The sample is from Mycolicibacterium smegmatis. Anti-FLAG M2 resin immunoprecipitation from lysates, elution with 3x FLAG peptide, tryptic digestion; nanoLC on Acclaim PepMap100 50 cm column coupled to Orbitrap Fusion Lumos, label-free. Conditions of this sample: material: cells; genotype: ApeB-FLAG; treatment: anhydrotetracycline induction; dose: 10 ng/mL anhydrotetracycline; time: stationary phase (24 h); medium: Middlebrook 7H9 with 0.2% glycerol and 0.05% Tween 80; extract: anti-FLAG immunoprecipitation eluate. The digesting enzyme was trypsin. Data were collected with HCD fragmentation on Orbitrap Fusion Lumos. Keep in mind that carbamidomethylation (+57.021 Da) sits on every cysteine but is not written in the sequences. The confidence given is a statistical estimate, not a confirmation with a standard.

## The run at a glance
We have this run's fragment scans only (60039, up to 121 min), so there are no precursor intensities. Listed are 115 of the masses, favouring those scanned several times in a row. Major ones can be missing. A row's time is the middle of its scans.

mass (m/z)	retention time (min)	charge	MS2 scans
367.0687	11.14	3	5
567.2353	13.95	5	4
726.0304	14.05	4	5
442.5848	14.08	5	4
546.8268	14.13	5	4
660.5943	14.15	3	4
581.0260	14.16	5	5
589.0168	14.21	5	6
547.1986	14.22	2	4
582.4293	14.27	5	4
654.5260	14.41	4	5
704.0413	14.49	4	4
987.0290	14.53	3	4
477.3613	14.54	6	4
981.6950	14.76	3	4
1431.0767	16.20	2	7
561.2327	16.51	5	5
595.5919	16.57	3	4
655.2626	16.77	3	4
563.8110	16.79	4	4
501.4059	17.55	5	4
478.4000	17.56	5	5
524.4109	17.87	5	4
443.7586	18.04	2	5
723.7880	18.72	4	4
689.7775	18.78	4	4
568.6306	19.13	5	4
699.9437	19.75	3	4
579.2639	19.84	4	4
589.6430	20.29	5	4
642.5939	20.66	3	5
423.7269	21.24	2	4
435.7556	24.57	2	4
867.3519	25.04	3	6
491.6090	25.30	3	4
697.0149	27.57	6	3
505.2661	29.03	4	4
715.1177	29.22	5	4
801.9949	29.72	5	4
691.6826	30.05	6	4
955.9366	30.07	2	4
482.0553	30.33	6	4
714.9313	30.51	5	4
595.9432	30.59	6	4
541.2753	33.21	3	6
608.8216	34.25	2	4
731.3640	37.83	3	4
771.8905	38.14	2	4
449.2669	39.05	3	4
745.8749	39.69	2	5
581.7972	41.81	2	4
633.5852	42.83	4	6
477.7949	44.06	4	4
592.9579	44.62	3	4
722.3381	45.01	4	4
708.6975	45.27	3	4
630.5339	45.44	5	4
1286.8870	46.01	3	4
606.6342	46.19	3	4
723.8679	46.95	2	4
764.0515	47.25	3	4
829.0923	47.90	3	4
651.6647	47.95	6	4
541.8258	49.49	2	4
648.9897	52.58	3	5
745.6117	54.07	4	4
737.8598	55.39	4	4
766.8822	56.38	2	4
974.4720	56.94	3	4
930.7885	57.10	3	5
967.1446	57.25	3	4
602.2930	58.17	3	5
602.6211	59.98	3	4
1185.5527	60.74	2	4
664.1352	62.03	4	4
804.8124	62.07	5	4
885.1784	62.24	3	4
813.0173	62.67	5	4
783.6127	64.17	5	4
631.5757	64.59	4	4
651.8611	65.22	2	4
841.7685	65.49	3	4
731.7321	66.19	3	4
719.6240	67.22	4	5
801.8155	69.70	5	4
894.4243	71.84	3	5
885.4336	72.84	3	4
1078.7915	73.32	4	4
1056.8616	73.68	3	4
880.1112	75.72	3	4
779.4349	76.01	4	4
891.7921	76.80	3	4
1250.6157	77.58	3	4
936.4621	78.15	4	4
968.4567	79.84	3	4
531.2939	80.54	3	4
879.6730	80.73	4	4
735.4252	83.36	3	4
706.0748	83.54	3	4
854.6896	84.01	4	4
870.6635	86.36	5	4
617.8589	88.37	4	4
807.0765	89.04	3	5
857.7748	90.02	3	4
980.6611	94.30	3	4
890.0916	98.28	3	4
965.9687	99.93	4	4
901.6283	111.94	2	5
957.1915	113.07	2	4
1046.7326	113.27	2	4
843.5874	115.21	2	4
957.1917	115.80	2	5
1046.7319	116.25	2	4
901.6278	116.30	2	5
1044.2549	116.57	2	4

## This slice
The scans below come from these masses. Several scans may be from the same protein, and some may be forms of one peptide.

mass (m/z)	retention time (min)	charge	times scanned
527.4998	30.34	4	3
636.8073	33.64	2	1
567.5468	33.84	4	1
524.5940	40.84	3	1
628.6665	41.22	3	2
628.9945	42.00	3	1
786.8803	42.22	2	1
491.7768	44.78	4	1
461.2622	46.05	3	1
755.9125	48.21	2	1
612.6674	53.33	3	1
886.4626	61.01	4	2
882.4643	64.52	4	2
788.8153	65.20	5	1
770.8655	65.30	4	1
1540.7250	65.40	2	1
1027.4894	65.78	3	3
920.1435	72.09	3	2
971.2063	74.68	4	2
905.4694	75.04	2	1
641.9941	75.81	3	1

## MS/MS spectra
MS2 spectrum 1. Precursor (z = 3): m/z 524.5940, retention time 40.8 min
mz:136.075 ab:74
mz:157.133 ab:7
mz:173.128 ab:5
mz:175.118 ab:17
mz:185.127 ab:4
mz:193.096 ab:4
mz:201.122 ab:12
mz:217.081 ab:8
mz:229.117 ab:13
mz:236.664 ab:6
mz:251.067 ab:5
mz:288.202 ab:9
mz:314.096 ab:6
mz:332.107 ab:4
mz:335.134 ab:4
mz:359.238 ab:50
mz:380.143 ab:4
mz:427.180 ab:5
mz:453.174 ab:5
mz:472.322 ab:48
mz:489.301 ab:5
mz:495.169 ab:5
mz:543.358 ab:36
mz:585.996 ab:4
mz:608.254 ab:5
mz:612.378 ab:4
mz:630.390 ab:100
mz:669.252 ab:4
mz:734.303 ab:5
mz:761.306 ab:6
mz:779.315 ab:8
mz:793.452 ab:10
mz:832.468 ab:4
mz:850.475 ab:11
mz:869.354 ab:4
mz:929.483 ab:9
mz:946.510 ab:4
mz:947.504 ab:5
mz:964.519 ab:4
Potential peptides:
1. IDSEYNGYSAIAIR (99%)
Ions assigned: 136.08 immonium Y, 157.13 int(AI-CO), 175.12 y1, 185.13 int(AI), 201.12 a2, 217.08 int(SE), 229.12 b2, 236.66 y4^2+, 288.20 y2, 314.10 int(DSE-H2O), 332.11 int(DSE), 335.13 int(YNG), 359.24 y3, 380.14 int(SEY), 427.18 b4-H2O, 472.32 y4, 495.17 int(DSEY), 543.36 y5, 608.25 b5, 612.38 y6-H2O, 630.39 y6, 761.31 b7-H2O, 779.32 b7, 793.45 y7, 832.47 y8-H2O, 850.48 y8, 946.51 y9-H2O, 964.52 y9

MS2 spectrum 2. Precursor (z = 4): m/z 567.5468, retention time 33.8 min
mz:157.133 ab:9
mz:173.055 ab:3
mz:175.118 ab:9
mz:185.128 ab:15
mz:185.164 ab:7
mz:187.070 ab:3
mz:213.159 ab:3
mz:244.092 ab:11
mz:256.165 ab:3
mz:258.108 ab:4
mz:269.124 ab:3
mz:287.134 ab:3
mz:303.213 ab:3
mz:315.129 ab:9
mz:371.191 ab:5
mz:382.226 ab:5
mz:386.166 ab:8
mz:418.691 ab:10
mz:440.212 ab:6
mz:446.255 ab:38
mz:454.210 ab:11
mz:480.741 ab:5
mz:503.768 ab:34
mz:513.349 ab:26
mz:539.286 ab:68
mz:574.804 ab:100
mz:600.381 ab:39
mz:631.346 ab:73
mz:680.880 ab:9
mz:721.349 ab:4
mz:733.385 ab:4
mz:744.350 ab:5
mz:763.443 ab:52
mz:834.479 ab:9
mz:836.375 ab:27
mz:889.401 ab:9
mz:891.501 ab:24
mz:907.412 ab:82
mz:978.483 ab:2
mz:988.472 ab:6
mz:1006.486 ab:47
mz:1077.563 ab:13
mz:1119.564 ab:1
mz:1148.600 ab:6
Potential peptides:
1. SGEKVYGDAVIAADGAYSPIKR (99%)
Ions assigned: 157.13 int(IA-CO), 173.06 int(GD), 175.12 y1, 185.13 int(IA), 185.16 int(VI-CO), 187.07 int(GE), 213.16 int(VI), 244.09 int(GDA), 256.17 int(IAA), 258.11 int(AAD), 303.21 y2, 315.13 int(AADG), 371.19 int(IAAD), 382.23 y6^2+, 418.69 b8^2+, 446.26 y8^2+, 454.21 b9^2+, 503.77 y9^2+, 513.35 y4, 539.29 y10^2+, 574.80 y11^2+, 600.38 y5, 631.35 y12^2+, 680.88 y13^2+, 721.35 b7, 744.35 b16-NH3^2+, 763.44 y6, 834.48 y7, 836.38 b8, 889.40 b9-H2O, 891.50 y8, 907.41 b9, 978.48 a10, 988.47 b10-H2O, 1006.49 b10, 1077.56 y10, 1119.56 b11, 1148.60 y11

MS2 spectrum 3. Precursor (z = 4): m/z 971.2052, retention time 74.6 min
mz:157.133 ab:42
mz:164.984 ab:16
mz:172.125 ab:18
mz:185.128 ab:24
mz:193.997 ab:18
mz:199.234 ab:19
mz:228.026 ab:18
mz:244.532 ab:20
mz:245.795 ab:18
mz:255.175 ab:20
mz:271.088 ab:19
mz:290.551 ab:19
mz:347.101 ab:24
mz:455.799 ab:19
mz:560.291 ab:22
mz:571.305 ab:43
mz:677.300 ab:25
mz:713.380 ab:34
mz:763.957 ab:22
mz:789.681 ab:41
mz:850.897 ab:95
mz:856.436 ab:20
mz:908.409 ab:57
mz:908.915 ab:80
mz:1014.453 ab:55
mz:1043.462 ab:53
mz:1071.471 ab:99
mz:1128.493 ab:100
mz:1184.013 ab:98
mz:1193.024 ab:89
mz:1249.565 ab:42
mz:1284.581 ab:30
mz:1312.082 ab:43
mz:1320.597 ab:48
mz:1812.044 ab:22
Potential peptides:
1. ALESGLAAGECAIAALQNGGPDDFTNYAQRMEAAWGR (90%)
Ions assigned: 157.13 a2, 185.13 b2, 347.10 int(GEC), 560.29 y5, 571.31 b6, 713.38 b8, 850.90 y14^2+, 908.41 y15^2+, 908.92 y15^2+ 13C, 1014.45 y17^2+, 1071.47 y19^2+, 1128.49 y20^2+, 1184.01 y21-NH3^2+, 1284.58 y23^2+

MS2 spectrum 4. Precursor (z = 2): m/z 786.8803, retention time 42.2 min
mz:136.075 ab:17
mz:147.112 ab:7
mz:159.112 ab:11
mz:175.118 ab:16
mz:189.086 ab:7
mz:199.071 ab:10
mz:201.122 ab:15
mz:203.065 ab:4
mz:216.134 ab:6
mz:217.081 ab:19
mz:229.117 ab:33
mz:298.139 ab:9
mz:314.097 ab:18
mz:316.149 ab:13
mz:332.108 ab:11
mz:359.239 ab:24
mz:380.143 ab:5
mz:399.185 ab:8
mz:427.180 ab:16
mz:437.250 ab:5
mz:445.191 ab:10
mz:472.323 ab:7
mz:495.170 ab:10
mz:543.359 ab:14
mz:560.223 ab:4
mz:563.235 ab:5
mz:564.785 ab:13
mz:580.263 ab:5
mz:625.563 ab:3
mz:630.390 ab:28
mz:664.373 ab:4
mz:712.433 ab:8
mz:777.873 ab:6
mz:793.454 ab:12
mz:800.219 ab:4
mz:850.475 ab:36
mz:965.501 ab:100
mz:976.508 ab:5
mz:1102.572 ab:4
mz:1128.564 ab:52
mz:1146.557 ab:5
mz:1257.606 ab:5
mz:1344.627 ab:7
Relative to scan 1, this peptide measures about 0.99 Da heavier. Shared peaks include scan 1's b2, y1, y3, y4, y5, y6, y7 and y8. Shifted by that mass: scan 1's y9 to 965.50.
Potential peptides:
1. IDSEYN[+0.9840]GYSAIAIR (99%)
Ions assigned: 136.08 immonium Y, 175.12 y1, 189.09 int(SE-CO), 199.07 int(SE-H2O), 201.12 a2, 203.07 int(DS), 217.08 int(SE), 229.12 b2, 298.14 b3-H2O, 314.10 int(DSE-H2O), 316.15 b3, 332.11 int(DSE), 359.24 y3, 380.14 int(SEY), 427.18 b4-H2O, 445.19 b4, 472.32 y4, 495.17 int(DSEY), 543.36 y5, 564.79 y10^2+, 630.39 y6, 777.87 precursor-H2O^2+, 793.45 y7, 850.48 y8, 965.50 y9, 1128.56 y10, 1257.61 y11, 1344.63 y12

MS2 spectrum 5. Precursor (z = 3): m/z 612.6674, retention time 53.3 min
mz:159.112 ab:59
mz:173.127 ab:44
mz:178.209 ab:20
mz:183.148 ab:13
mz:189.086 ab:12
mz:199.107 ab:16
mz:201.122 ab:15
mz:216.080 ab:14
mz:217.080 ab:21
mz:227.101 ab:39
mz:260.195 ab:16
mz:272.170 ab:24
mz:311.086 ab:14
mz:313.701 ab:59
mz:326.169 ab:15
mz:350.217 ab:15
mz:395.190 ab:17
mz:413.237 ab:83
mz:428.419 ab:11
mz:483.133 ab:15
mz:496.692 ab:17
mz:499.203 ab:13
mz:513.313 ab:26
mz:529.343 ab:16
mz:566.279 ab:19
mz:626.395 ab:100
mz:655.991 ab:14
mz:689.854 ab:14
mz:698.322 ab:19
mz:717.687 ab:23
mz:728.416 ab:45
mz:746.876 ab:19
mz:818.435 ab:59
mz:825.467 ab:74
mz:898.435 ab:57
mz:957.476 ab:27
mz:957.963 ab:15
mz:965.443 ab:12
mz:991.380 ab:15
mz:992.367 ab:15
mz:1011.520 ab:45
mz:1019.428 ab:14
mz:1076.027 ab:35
Potential peptides:
1. SLPREWELPPIEELK (90%)
Ions assigned: 173.13 a2, 201.12 b2, 260.20 y2, 413.24 y7^2+, 566.28 int(PPIEE), 698.32 int(PREWE), 728.42 y6, 818.44 y13^2+, 825.47 y7, 898.44 b7, 1011.52 b8

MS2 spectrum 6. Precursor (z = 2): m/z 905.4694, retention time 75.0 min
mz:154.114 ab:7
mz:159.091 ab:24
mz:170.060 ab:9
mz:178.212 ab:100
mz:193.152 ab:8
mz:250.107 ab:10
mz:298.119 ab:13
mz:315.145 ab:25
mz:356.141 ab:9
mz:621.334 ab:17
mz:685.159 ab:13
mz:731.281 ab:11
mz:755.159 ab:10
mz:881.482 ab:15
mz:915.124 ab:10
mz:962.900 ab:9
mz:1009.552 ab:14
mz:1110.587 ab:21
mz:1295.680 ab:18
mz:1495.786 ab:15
Potential peptides:
1. WQSINATQFLGEFLR (90%)
Ions assigned: 159.09 immonium W, 298.12 b2-NH3, 315.15 b2, 621.33 y5, 881.48 y7, 1009.55 y8, 1110.59 y9, 1295.68 y11, 1495.79 y13

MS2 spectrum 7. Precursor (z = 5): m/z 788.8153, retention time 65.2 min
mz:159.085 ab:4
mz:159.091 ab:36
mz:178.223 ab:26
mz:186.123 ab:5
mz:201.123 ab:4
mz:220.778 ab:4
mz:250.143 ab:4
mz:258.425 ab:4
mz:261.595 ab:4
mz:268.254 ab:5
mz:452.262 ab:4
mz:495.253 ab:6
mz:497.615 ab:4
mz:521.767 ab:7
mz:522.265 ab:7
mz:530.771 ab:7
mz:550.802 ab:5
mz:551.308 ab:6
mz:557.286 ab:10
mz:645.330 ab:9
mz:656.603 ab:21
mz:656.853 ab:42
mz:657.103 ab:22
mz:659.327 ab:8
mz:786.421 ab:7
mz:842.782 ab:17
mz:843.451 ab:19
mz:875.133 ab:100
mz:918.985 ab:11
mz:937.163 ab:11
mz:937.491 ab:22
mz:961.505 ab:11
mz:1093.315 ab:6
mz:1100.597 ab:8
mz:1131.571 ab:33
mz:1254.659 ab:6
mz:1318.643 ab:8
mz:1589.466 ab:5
Potential peptides:
1. AWRLPMGFTAWPPWRPGVLFTGDSLGAGKPASGAGISK (60%)
Ions assigned: 159.09 immonium W, 186.12 int(GK), 201.12 int(SL), 521.77 b9-H2O^2+, 522.27 b9-H2O^2+ 13C, 530.77 b9^2+, 550.80 y13^2+, 551.31 y13^2+ 13C, 557.29 b10-H2O^2+, 659.33 b11^2+, 842.78 y26^3+, 875.13 y27^3+, 937.16 y28^3+, 937.49 y28^3+ 13C, 1100.60 y13, 1131.57 b10

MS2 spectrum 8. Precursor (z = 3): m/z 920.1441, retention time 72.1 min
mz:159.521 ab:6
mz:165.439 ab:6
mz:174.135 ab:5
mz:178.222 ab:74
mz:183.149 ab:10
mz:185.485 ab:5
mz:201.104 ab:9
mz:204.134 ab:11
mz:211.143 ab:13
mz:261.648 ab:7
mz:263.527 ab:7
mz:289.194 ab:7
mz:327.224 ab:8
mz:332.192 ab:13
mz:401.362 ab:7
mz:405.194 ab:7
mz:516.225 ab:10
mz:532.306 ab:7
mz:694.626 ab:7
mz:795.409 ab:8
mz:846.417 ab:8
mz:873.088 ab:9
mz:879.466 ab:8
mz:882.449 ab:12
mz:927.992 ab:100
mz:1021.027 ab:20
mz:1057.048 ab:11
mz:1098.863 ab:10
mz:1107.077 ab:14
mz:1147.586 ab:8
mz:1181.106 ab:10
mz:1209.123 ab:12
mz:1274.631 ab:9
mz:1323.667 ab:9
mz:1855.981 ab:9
Potential peptides:
1. LPMGFTAWPPWRPGVLFTGDSLGAGK (90%)
Ions assigned: 183.15 a2, 204.13 y2, 211.14 b2, 332.19 y4, 532.31 y6, 879.47 y17^2+, 882.45 y25^3+, 927.99 y18^2+, 1021.03 y19^2+, 1107.08 y21^2+, 1147.59 y12-NH3, 1209.12 y23^2+, 1274.63 y24^2+

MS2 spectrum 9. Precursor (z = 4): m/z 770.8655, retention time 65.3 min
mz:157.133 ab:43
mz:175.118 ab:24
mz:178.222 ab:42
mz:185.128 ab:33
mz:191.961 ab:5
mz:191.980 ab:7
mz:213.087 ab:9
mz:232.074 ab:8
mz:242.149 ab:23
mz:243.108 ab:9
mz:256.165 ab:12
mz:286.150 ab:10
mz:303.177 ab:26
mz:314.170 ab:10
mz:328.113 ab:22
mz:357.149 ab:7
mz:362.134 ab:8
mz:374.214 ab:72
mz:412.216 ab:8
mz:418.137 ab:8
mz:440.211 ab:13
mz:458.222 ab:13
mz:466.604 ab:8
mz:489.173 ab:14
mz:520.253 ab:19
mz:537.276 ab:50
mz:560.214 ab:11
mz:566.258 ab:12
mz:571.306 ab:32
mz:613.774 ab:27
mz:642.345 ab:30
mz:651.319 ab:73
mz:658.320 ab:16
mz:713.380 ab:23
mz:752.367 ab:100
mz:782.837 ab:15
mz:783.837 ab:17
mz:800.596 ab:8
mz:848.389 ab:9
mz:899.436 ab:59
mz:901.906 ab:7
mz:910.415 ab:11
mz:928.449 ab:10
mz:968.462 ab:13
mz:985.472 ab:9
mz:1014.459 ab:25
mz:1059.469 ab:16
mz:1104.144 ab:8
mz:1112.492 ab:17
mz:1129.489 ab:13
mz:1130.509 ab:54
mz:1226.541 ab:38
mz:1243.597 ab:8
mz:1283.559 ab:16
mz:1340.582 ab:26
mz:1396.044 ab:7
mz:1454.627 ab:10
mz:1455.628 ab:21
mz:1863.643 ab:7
Against scan 3, the neutral mass is about 801.36 Da lighter. The peaks in common include that scan's b2, b6 and b8. Shifted by that mass, divided by the ion's charge: that scan's y17^2+ to 613.77 (y10^2+ here).
Potential peptides:
1. ALESGLAAGECAIAALQNGGPDDFTNYAQR (99%)
Ions assigned: 157.13 a2, 175.12 y1, 185.13 b2, 213.09 int(PD), 232.07 int(CA), 242.15 int(LQ), 243.11 int(QN), 256.17 int(LAA), 286.15 y2-NH3, 303.18 y2, 314.17 b3, 328.11 int(PDD), 357.15 int(QNGG), 374.21 y3, 418.14 int(AGEC), 440.21 b5-H2O, 458.22 b5, 520.25 y4-NH3, 537.28 y4, 571.31 b6, 613.77 y10^2+, 642.35 b7, 651.32 y5, 713.38 b8, 752.37 y6, 782.84 y14-H2O^2+, 848.39 y15^2+, 899.44 b10, 910.42 y17-H2O^2+, 1014.46 y8, 1059.47 b11, 1112.49 b12-H2O, 1129.49 y9, 1130.51 b12, 1226.54 y10, 1243.60 b13, 1283.56 y11, 1340.58 y12, 1454.63 y13

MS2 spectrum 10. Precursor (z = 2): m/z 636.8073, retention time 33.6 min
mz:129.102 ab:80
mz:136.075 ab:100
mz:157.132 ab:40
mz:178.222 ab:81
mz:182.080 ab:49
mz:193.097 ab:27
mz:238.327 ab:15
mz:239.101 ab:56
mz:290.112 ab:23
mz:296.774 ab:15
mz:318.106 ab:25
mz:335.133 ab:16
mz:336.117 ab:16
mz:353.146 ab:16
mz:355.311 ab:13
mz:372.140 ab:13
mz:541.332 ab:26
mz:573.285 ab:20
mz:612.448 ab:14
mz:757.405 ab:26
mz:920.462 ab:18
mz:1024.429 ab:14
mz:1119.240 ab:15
Potential peptides:
1. ALKIDSEYNGY (99%)
Ions assigned: 136.08 immonium Y, 157.13 a2, 182.08 y1, 239.10 y2, 335.13 y3-H2O, 336.12 y3-NH3, 353.15 y3, 541.33 b5, 757.41 b7, 920.46 b8

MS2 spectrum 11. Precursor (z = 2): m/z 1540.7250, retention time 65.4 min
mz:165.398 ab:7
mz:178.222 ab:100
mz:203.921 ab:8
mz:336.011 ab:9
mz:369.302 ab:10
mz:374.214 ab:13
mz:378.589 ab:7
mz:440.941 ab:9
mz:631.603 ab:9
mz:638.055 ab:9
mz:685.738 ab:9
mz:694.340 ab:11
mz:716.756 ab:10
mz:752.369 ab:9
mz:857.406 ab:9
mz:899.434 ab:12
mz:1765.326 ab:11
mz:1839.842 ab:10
Same neutral mass as scan 9, in a different charge state and at about the same time. Shared peaks include that scan's b10, y3 and y6.
Potential peptides:
1. ALESGLAAGECAIAALQNGGPDDFTNYAQR (60%)
Ions assigned: 374.21 y3, 752.37 y6, 899.43 b10

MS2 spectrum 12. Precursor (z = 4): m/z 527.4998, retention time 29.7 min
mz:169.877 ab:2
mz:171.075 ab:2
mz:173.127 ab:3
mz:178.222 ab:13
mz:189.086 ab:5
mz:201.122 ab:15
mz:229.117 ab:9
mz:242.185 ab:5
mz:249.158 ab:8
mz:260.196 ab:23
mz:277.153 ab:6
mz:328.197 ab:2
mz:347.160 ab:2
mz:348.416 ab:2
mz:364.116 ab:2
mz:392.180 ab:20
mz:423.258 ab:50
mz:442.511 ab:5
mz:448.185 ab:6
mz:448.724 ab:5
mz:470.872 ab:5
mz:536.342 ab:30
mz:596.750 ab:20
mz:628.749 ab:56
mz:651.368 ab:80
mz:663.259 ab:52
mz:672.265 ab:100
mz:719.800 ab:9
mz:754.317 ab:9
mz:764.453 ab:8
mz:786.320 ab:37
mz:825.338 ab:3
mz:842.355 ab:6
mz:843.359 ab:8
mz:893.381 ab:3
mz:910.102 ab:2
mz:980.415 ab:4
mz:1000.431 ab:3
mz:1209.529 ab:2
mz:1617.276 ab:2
Potential peptides:
1. SEM[+15.9949]HANRPDSDSLDIYLK (90%)
Ions assigned: 173.13 int(SL-CO), 189.09 a2, 201.12 int(SL), 229.12 int(LD), 242.19 y2-H2O, 249.16 int(IY-CO), 260.20 y2, 277.15 int(IY), 364.12 b3, 392.18 int(DIY), 423.26 y3, 536.34 y4, 628.75 b11^2+, 651.37 y5, 663.26 b12-H2O^2+, 672.27 b12^2+, 719.80 b13-H2O^2+, 764.45 y6, 786.32 b14^2+, 842.36 b7

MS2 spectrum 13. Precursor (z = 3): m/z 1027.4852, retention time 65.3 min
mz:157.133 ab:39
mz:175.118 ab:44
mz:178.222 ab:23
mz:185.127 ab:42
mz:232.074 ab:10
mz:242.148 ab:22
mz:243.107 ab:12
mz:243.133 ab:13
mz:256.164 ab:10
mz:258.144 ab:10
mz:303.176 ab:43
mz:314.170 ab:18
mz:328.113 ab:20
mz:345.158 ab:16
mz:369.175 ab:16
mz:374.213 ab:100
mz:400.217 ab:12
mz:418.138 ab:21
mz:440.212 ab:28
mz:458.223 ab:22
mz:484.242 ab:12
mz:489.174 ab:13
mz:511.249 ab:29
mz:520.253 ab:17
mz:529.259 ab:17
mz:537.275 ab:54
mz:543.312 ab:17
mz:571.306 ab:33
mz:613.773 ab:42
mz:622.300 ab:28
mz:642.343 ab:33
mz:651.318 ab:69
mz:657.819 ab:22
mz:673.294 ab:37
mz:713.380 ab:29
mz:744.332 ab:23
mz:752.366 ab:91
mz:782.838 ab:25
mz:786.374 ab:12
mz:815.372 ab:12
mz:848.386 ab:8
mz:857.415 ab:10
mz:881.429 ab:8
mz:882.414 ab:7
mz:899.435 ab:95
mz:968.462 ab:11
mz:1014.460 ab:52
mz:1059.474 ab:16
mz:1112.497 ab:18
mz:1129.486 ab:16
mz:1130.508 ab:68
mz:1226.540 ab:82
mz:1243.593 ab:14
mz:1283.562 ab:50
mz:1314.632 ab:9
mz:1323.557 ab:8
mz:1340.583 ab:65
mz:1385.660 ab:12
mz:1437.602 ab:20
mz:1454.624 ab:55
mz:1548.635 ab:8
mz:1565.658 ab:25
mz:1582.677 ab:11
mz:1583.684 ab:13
The same neutral mass as scan 9, in a different charge state and at about the same time. Recurring here: scan 9's y8, y9, y10, y10^2+, y11, y12, y13 and y15^2+.
Potential peptides:
1. ALESGLAAGECAIAALQNGGPDDFTNYAQR (99%)
Ions assigned: 157.13 a2, 175.12 y1, 185.13 b2, 232.07 int(CA), 242.15 int(LQ), 243.11 int(QN), 243.13 int(LE), 256.16 int(LAA), 258.14 int(SGL), 303.18 y2, 314.17 b3, 328.11 int(PDD), 345.16 int(CAI), 374.21 y3, 418.14 int(AGEC), 440.21 b5-H2O, 458.22 b5, 520.25 y4-NH3, 537.28 y4, 543.31 a6, 571.31 b6, 613.77 y10^2+, 642.34 b7, 651.32 y5, 713.38 b8, 752.37 y6, 782.84 y14-H2O^2+, 848.39 y15^2+, 881.43 b10-H2O, 882.41 y7-NH3, 899.44 b10, 1014.46 y8, 1059.47 b11, 1112.50 b12-H2O, 1129.49 y9, 1130.51 b12, 1226.54 y10, 1243.59 b13, 1283.56 y11, 1314.63 b14, 1323.56 y12-NH3, 1340.58 y12, 1385.66 b15, 1437.60 y13-NH3, 1454.62 y13, 1565.66 y14-NH3, 1582.68 y14, 1583.68 y14 13C

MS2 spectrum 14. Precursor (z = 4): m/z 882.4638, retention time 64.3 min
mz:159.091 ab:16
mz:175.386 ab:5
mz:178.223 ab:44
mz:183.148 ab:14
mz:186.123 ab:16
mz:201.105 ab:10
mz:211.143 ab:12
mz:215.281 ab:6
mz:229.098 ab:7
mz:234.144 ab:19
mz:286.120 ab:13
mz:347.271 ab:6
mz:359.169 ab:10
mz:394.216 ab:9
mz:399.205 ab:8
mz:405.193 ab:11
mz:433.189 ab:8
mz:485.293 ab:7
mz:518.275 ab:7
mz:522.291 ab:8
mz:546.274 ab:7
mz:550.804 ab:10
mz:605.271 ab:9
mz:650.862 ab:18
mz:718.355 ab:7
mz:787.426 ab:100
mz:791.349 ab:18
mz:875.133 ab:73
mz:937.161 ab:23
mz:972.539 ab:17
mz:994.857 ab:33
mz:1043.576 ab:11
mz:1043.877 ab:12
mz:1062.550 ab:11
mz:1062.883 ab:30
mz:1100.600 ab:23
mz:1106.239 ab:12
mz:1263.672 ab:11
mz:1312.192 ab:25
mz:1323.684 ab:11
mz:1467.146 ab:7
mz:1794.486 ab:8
Relative to scan 8, this peptide measures about 768.42 Da heavier. Recurring here: that scan's b2. Shifted by that mass, divided by the ion's charge: that scan's y2 to 972.54 (y11 here), y4 to 1100.60 (y13 here), y17^2+ to 1263.67 (y26^2+ here), y18^2+ to 1312.19 (y27^2+ here).
Potential peptides:
1. LPMGFTAWPPWRPGVLFTGDSLGAGKPASGAGISK (90%)
Ions assigned: 159.09 immonium W, 183.15 a2, 186.12 int(GK), 201.11 int(PM-CO), 211.14 b2, 229.10 int(PM), 234.14 y2, 286.12 int(PMG), 359.17 int(TAW), 394.22 y9^2+, 399.21 b4, 433.19 int(PMGF), 518.28 a5, 522.29 y12^2+, 546.27 b5, 550.80 y13^2+, 605.27 int(PMGFTA), 650.86 y15^2+, 718.36 b7, 787.43 y9, 875.13 y27^3+, 937.16 y28^3+, 972.54 y11, 1043.58 y12, 1062.55 y32^3+, 1062.88 y32^3+ 13C, 1100.60 y13, 1106.24 y33^3+, 1263.67 y26^2+, 1312.19 y27^2+

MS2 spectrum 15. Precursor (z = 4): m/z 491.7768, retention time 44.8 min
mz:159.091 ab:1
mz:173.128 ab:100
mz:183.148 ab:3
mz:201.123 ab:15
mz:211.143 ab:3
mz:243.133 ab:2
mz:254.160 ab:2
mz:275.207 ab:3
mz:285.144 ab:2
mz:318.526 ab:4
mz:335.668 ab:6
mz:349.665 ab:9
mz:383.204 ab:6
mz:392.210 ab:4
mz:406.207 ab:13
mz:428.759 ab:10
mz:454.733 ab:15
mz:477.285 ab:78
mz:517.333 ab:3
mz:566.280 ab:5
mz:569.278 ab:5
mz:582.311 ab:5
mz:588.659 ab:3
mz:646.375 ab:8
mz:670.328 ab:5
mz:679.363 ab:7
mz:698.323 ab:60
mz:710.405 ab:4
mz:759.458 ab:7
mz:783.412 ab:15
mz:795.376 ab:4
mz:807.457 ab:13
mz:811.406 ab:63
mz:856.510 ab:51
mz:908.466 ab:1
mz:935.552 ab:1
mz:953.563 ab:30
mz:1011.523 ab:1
Compared with scan 5, this peptide measures about 128.10 Da heavier. Recurring here: scan 5's b2 and b8. Shifted by that mass, divided by the ion's charge: scan 5's y6 to 856.51 (y7 here), y7 to 953.56 (y8 here), y7^2+ to 477.29 (y8^2+ here).
Potential peptides:
1. SLPREWELPPIEELKK (90%)
Ions assigned: 159.09 immonium W, 173.13 a2, 183.15 int(LP-CO), 201.12 b2, 211.14 int(LP), 243.13 int(EL), 254.16 int(PR), 275.21 y2, 318.53 y8^3+, 383.20 int(PRE), 428.76 y7^2+, 477.29 y8^2+, 517.33 y4, 566.28 int(PPIEE), 569.28 int(PREW), 582.31 int(PIEEL), 588.66 y14^3+, 646.38 y5, 679.36 int(PPIEEL), 698.32 int(PREWE), 710.41 int(PIEELK), 759.46 y6, 811.41 int(PREWEL), 856.51 y7, 935.55 y8-H2O, 953.56 y8, 1011.52 b8

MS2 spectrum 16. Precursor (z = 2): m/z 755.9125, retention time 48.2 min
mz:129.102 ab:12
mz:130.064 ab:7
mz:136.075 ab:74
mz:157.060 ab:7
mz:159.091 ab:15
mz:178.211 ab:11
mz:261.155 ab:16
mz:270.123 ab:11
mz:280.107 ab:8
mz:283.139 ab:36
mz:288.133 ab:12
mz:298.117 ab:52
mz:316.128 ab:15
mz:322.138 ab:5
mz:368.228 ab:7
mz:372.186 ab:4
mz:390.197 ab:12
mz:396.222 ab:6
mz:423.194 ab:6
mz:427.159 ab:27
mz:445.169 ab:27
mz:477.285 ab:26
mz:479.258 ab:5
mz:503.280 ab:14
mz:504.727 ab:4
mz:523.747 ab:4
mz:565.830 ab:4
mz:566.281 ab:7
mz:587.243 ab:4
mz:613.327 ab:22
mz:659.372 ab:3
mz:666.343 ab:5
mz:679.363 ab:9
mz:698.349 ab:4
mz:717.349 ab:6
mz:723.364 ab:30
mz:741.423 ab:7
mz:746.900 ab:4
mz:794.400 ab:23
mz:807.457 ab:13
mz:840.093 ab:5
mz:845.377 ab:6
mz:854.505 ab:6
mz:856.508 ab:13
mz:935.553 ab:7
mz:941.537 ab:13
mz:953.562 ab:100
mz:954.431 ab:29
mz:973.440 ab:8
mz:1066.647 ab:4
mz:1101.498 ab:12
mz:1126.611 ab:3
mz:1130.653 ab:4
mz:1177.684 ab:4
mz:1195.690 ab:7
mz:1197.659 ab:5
Relative to scan 15, this peptide measures about 453.27 Da lighter. Shared peaks include scan 15's y7, y8 and y8^2+.
Potential peptides:
1. EWELPPIEELKK (90%)
Ions assigned: 129.10 y1-H2O, 159.09 immonium W, 288.13 a2, 298.12 b2-H2O, 316.13 b2, 427.16 b3-H2O, 445.17 b3, 477.29 y8^2+, 566.28 int(PPIEE), 679.36 int(PPIEEL), 746.90 precursor-H2O^2+, 856.51 y7, 935.55 y8-H2O, 953.56 y8, 1066.65 y9, 1177.68 y10-H2O, 1195.69 y10
Probably mixed in: SAYPGQITSNM[+15.9949]FCAGYLEGGK, 3+, precursor 756.34. Ions: 261.16 y3, 322.14 b3, 390.20 y4, 503.28 y5, 666.34 y6, 717.35 b7, 723.36 y7, 794.40 y8, 954.43 y9, 1101.50 y10

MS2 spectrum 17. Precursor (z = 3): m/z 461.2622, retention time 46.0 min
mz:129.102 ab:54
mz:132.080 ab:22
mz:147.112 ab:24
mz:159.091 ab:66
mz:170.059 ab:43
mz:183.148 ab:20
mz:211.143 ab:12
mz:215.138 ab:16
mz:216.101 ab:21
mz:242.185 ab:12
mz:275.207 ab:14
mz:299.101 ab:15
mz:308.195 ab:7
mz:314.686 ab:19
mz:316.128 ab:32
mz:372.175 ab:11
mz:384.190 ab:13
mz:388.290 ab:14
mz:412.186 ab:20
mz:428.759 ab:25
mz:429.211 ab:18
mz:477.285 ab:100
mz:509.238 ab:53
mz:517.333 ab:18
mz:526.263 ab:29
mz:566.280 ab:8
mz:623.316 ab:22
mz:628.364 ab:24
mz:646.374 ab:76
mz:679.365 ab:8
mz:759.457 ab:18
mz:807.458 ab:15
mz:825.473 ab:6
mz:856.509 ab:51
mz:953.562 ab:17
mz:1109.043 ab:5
Compared with scan 16, this peptide measures about 129.05 Da lighter. Shared peaks include that scan's y7, y8 and y8^2+. Moved by the same mass: that scan's b3 to 316.13 (b2 here).
Potential peptides:
1. WELPPIEELKK (99%)
Ions assigned: 129.10 y1-H2O, 147.11 y1, 159.09 immonium W, 183.15 int(LP-CO), 211.14 int(LP), 242.19 int(LK), 275.21 y2, 308.20 int(LPP), 314.69 y5-H2O^2+, 316.13 b2, 372.18 int(IEE), 388.29 y3, 428.76 y7^2+, 429.21 b3, 477.29 y8^2+, 517.33 y4, 526.26 b4, 566.28 int(PPIEE), 623.32 b5, 628.36 y5-H2O, 646.37 y5, 679.37 int(PPIEEL), 759.46 y6, 856.51 y7, 953.56 y8

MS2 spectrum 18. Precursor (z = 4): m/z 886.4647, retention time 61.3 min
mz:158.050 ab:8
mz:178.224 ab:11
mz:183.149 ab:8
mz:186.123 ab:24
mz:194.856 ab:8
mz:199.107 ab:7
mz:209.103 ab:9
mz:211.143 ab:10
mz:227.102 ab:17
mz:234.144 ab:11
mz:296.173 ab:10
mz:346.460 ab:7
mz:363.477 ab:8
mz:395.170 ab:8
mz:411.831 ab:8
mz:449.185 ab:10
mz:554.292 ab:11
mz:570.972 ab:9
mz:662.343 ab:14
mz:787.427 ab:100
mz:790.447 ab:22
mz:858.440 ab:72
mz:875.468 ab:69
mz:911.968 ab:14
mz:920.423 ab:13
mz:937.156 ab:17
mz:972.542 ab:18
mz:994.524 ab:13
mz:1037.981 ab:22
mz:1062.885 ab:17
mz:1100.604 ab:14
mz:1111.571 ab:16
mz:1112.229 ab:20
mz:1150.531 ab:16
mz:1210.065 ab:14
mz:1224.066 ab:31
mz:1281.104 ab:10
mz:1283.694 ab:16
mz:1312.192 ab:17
Compared with scan 14, this peptide measures about 16.00 Da heavier. The peaks in common include scan 14's b2, y2, y9, y11, y13, y27^2+ and y28^3+. Moved by the same mass, divided by the ion's charge: scan 14's y33^3+ to 1111.57.
Potential peptides:
1. LPM[+15.9949]GFTAWPPWRPGVLFTGDSLGAGKPASGAGISK (90%)
Ions assigned: 183.15 a2, 211.14 b2, 234.14 y2, 449.19 int(PM[+15.9949]GF), 787.43 y9, 911.97 b16^2+, 920.42 b8, 937.16 y28^3+, 972.54 y11, 994.52 y30^3+, 1100.60 y13, 1111.57 y33^3+, 1283.69 y15-NH3, 1312.19 y27^2+

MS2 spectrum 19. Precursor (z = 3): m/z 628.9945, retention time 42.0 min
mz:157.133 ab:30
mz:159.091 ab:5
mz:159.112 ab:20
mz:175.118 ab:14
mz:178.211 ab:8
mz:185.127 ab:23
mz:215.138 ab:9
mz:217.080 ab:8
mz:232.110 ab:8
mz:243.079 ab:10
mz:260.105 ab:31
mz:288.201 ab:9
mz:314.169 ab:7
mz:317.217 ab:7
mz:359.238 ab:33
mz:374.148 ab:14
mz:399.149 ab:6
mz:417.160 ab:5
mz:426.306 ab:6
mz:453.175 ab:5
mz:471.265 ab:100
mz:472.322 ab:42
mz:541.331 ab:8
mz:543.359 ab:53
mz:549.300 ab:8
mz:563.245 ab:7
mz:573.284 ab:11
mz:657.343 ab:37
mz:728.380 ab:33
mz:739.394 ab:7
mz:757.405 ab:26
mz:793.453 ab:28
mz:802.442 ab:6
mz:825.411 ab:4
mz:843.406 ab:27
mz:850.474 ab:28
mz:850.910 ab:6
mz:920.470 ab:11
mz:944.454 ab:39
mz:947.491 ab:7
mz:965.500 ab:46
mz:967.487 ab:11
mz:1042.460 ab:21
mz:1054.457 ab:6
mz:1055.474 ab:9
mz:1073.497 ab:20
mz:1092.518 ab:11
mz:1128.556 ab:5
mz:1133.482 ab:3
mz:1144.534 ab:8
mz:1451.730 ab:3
Relative to scan 4, the neutral mass is about 312.22 Da heavier. The peaks in common include that scan's y1, y3, y4, y5, y7, y8, y9 and y10. Moved by the same mass: scan 4's b2 to 541.33 (b5 here), b4 to 757.41 (b7 here).
Potential peptides:
1. ALKIDSEYN[+0.9840]GYSAIAIR (99%)
Ions assigned: 157.13 a2, 175.12 y1, 185.13 b2, 217.08 int(SE), 288.20 y2, 359.24 y3, 426.31 b4, 472.32 y4, 541.33 b5, 543.36 y5, 739.39 b7-H2O, 757.41 b7, 793.45 y7, 850.47 y8, 920.47 b8, 947.49 y9-H2O, 965.50 y9, 1092.52 b10, 1128.56 y10

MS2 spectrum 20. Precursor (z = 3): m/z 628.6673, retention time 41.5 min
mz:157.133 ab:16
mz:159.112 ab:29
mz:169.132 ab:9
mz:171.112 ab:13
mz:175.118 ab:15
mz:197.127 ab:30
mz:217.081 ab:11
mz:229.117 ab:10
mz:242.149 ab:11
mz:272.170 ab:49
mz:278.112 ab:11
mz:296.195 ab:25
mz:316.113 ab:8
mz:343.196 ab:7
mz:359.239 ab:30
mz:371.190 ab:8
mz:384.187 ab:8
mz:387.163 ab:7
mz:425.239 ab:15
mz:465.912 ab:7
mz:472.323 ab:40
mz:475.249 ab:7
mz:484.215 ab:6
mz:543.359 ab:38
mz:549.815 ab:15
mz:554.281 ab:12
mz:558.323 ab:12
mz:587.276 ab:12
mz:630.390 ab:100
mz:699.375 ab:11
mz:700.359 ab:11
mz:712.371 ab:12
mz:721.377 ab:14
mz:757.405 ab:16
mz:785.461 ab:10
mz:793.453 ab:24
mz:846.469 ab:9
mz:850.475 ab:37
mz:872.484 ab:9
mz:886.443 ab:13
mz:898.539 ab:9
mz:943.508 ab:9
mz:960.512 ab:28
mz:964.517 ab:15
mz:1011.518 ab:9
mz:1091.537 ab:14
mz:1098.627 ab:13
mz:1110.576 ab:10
Compared with scan 19, the neutral mass is about 0.98 Da lighter. Shared peaks include that scan's b7, y1, y3, y4, y5, y7 and y8. Shifted by that mass: scan 19's b10 to 1091.54, y9 to 964.52.
Potential peptides:
1. ALKIDSEYNGYSAIAIR (99%)
Ions assigned: 157.13 a2, 175.12 y1, 217.08 int(SE), 229.12 int(ID), 278.11 int(YN), 296.20 b3-NH3, 343.20 int(SAIA), 359.24 y3, 472.32 y4, 543.36 y5, 630.39 y6, 757.41 b7, 793.45 y7, 850.48 y8, 964.52 y9, 1091.54 b10

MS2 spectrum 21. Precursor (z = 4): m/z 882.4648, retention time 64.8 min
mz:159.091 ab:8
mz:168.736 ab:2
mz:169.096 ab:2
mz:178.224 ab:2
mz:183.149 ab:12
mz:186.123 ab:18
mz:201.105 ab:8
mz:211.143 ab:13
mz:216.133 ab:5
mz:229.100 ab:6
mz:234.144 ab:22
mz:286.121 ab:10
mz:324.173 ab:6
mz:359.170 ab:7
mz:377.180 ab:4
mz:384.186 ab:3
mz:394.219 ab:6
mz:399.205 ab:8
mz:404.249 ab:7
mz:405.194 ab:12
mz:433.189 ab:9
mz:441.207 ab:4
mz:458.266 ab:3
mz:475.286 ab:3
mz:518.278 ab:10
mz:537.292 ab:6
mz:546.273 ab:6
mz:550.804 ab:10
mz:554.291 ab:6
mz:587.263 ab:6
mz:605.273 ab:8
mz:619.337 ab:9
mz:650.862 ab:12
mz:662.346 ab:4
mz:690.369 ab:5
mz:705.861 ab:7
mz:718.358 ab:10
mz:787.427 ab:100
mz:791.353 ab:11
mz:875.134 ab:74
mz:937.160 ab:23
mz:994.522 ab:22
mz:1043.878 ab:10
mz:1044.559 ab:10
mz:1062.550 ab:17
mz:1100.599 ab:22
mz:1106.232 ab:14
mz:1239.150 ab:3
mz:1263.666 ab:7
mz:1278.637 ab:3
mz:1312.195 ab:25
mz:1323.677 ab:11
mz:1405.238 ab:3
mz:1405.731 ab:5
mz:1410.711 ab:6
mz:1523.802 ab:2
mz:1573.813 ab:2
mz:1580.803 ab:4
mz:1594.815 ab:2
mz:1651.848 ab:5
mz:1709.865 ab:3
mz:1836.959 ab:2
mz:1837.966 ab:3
The same precursor as scan 14. Recurring here: scan 14's y13^2+, y15^2+, y26^2+, y27^2+, y27^3+, y28^3+, y32^3+ and y33^3+.
Potential peptides:
1. LPMGFTAWPPWRPGVLFTGDSLGAGKPASGAGISK (99%)
Ions assigned: 159.09 immonium W, 169.10 int(PA), 183.15 a2, 186.12 int(GK), 201.11 int(PM-CO), 211.14 b2, 216.13 y2-H2O, 229.10 int(PM), 234.14 y2, 286.12 int(PMG), 324.17 b3-H2O, 359.17 int(TAW), 377.18 int(GFTA), 384.19 int(PASGA), 394.22 y9^2+, 399.21 b4, 404.25 y4, 433.19 int(PMGF), 441.21 int(PASGAG), 458.27 y10^2+, 475.29 y5, 518.28 a5, 537.29 int(PPWR), 546.27 b5, 550.80 y13^2+, 605.27 int(PMGFTA), 619.34 y7, 650.86 y15^2+, 690.37 y8, 718.36 b7, 787.43 y9, 875.13 y27^3+, 937.16 y28^3+, 994.52 y30^3+, 1062.55 y32^3+, 1100.60 y13, 1106.23 y33^3+, 1263.67 y26^2+, 1312.20 y27^2+, 1405.24 y28^2+, 1405.73 y28^2+ 13C, 1410.71 b27-NH3^2+, 1573.81 y18

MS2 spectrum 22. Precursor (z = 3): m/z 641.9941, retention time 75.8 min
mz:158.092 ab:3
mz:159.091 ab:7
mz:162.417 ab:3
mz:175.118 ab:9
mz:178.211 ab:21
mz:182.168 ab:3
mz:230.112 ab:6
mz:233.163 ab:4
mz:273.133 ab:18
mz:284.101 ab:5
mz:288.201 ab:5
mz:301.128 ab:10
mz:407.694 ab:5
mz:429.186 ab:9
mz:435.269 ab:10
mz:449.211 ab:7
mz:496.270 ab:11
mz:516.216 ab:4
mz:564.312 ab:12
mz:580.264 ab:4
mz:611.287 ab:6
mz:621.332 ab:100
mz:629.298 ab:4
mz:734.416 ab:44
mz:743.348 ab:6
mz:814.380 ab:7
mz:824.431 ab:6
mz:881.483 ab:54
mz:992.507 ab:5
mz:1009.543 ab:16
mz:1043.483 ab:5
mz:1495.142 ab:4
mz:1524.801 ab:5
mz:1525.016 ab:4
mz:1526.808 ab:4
Compared with scan 6, the neutral mass is about 114.04 Da heavier. Shared peaks include that scan's y5, y7 and y8. Shifted by that mass: that scan's b2 to 429.19 (b3 here).
Potential peptides:
1. NWQSINATQFLGEFLR (99%)
Ions assigned: 158.09 y1-NH3, 159.09 immonium W, 175.12 y1, 230.11 int(TQ), 273.13 a2, 284.10 b2-NH3, 288.20 y2, 301.13 b2, 429.19 b3, 435.27 y3, 496.27 y8-H2O^2+, 516.22 b4, 564.31 y4, 611.29 b5-H2O, 621.33 y5, 629.30 b5, 734.42 y6, 743.35 b6, 814.38 b7, 881.48 y7, 992.51 y8-NH3, 1009.54 y8, 1043.48 b9

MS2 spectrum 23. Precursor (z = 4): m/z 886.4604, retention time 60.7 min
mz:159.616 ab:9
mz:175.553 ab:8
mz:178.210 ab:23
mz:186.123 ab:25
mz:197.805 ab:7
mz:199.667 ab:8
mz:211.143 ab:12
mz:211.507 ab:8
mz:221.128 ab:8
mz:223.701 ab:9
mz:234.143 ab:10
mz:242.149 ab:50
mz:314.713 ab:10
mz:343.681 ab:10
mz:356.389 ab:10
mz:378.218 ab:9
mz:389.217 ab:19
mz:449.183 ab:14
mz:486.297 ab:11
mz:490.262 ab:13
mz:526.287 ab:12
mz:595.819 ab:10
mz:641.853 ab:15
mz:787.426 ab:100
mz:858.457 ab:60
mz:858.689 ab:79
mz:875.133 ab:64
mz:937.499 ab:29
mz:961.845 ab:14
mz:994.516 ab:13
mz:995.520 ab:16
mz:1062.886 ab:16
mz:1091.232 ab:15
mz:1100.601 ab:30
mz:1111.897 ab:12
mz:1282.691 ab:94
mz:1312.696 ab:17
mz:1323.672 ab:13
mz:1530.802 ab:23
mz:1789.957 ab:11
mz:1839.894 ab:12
The same precursor as scan 18. Shared peaks include that scan's b2, y2, y9, y13 and y30^3+.
Potential peptides:
1. LPM[+15.9949]GFTAWPPWRPGVLFTGDSLGAGKPASGAGISK (60%)
Ions assigned: 211.14 b2, 234.14 y2, 449.18 int(PM[+15.9949]GF), 641.85 y15-H2O^2+, 787.43 y9, 875.13 y27^3+, 994.52 y30^3+, 995.52 y22^2+, 1100.60 y13, 1282.69 y15-H2O
Probably mixed in: IQFTPDLVPTDIVGTR, 2+, precursor 886.48. Ions: 242.15 b2, 389.22 b3, 490.26 b4, 858.46 y8, 1530.80 y14

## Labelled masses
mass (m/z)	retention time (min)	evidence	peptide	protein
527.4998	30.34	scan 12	SEM[+15.9949]HANRPDSDSLDIYLK	Geranylgeranyl reductase (I7G7T9)
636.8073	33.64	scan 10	ALKIDSEYNGY	Geranylgeranyl reductase (I7G7T9)
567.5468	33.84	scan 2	SGEKVYGDAVIAADGAYSPIKR	Geranylgeranyl reductase (I7G7T9)
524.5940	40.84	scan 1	IDSEYNGYSAIAIR	Geranylgeranyl reductase (I7G7T9)
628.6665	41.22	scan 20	ALKIDSEYNGYSAIAIR	Geranylgeranyl reductase (I7G7T9)
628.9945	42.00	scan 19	ALKIDSEYN[+0.9840]GYSAIAIR	Geranylgeranyl reductase (I7G7T9)
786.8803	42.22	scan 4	IDSEYN[+0.9840]GYSAIAIR	Geranylgeranyl reductase (I7G7T9)
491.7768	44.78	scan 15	SLPREWELPPIEELKK	Geranylgeranyl reductase (I7G7T9)
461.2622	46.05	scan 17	WELPPIEELKK	Geranylgeranyl reductase (I7G7T9)
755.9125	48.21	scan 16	EWELPPIEELKK	Geranylgeranyl reductase (I7G7T9)
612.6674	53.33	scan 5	SLPREWELPPIEELK	Geranylgeranyl reductase (I7G7T9)
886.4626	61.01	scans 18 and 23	LPM[+15.9949]GFTAWPPWRPGVLFTGDSLGAGKPASGAGISK	Geranylgeranyl reductase (I7G7T9)
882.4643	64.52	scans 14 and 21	LPMGFTAWPPWRPGVLFTGDSLGAGKPASGAGISK	Geranylgeranyl reductase (I7G7T9)
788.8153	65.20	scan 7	AWRLPMGFTAWPPWRPGVLFTGDSLGAGKPASGAGISK (uncertain)	Geranylgeranyl reductase (I7G7T9), if the peptide is right
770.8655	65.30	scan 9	ALESGLAAGECAIAALQNGGPDDFTNYAQR	Geranylgeranyl reductase (I7G7T9)
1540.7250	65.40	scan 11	ALESGLAAGECAIAALQNGGPDDFTNYAQR (uncertain)	Geranylgeranyl reductase (I7G7T9), if the peptide is right
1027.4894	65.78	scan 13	ALESGLAAGECAIAALQNGGPDDFTNYAQR	Geranylgeranyl reductase (I7G7T9)
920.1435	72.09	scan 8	LPMGFTAWPPWRPGVLFTGDSLGAGK	Geranylgeranyl reductase (I7G7T9)
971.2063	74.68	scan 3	ALESGLAAGECAIAALQNGGPDDFTNYAQRMEAAWGR	Geranylgeranyl reductase (I7G7T9)
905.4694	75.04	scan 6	WQSINATQFLGEFLR	Geranylgeranyl reductase (I7G7T9)
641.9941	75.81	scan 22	NWQSINATQFLGEFLR	Geranylgeranyl reductase (I7G7T9)

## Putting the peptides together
- Scans 1, 2, 3, 4, 5, 6, 8, 9, 10, 12, 13, 14, 15, 16, 17, 18, 19, 20, 21 and 22: 15 peptides of Geranylgeranyl reductase (MSMEI_0998, I7G7T9). These scans cover residues 143-199, 233-264 and 273-344 of its 395 residues. Scans 7, 11 and 23 may belong here too.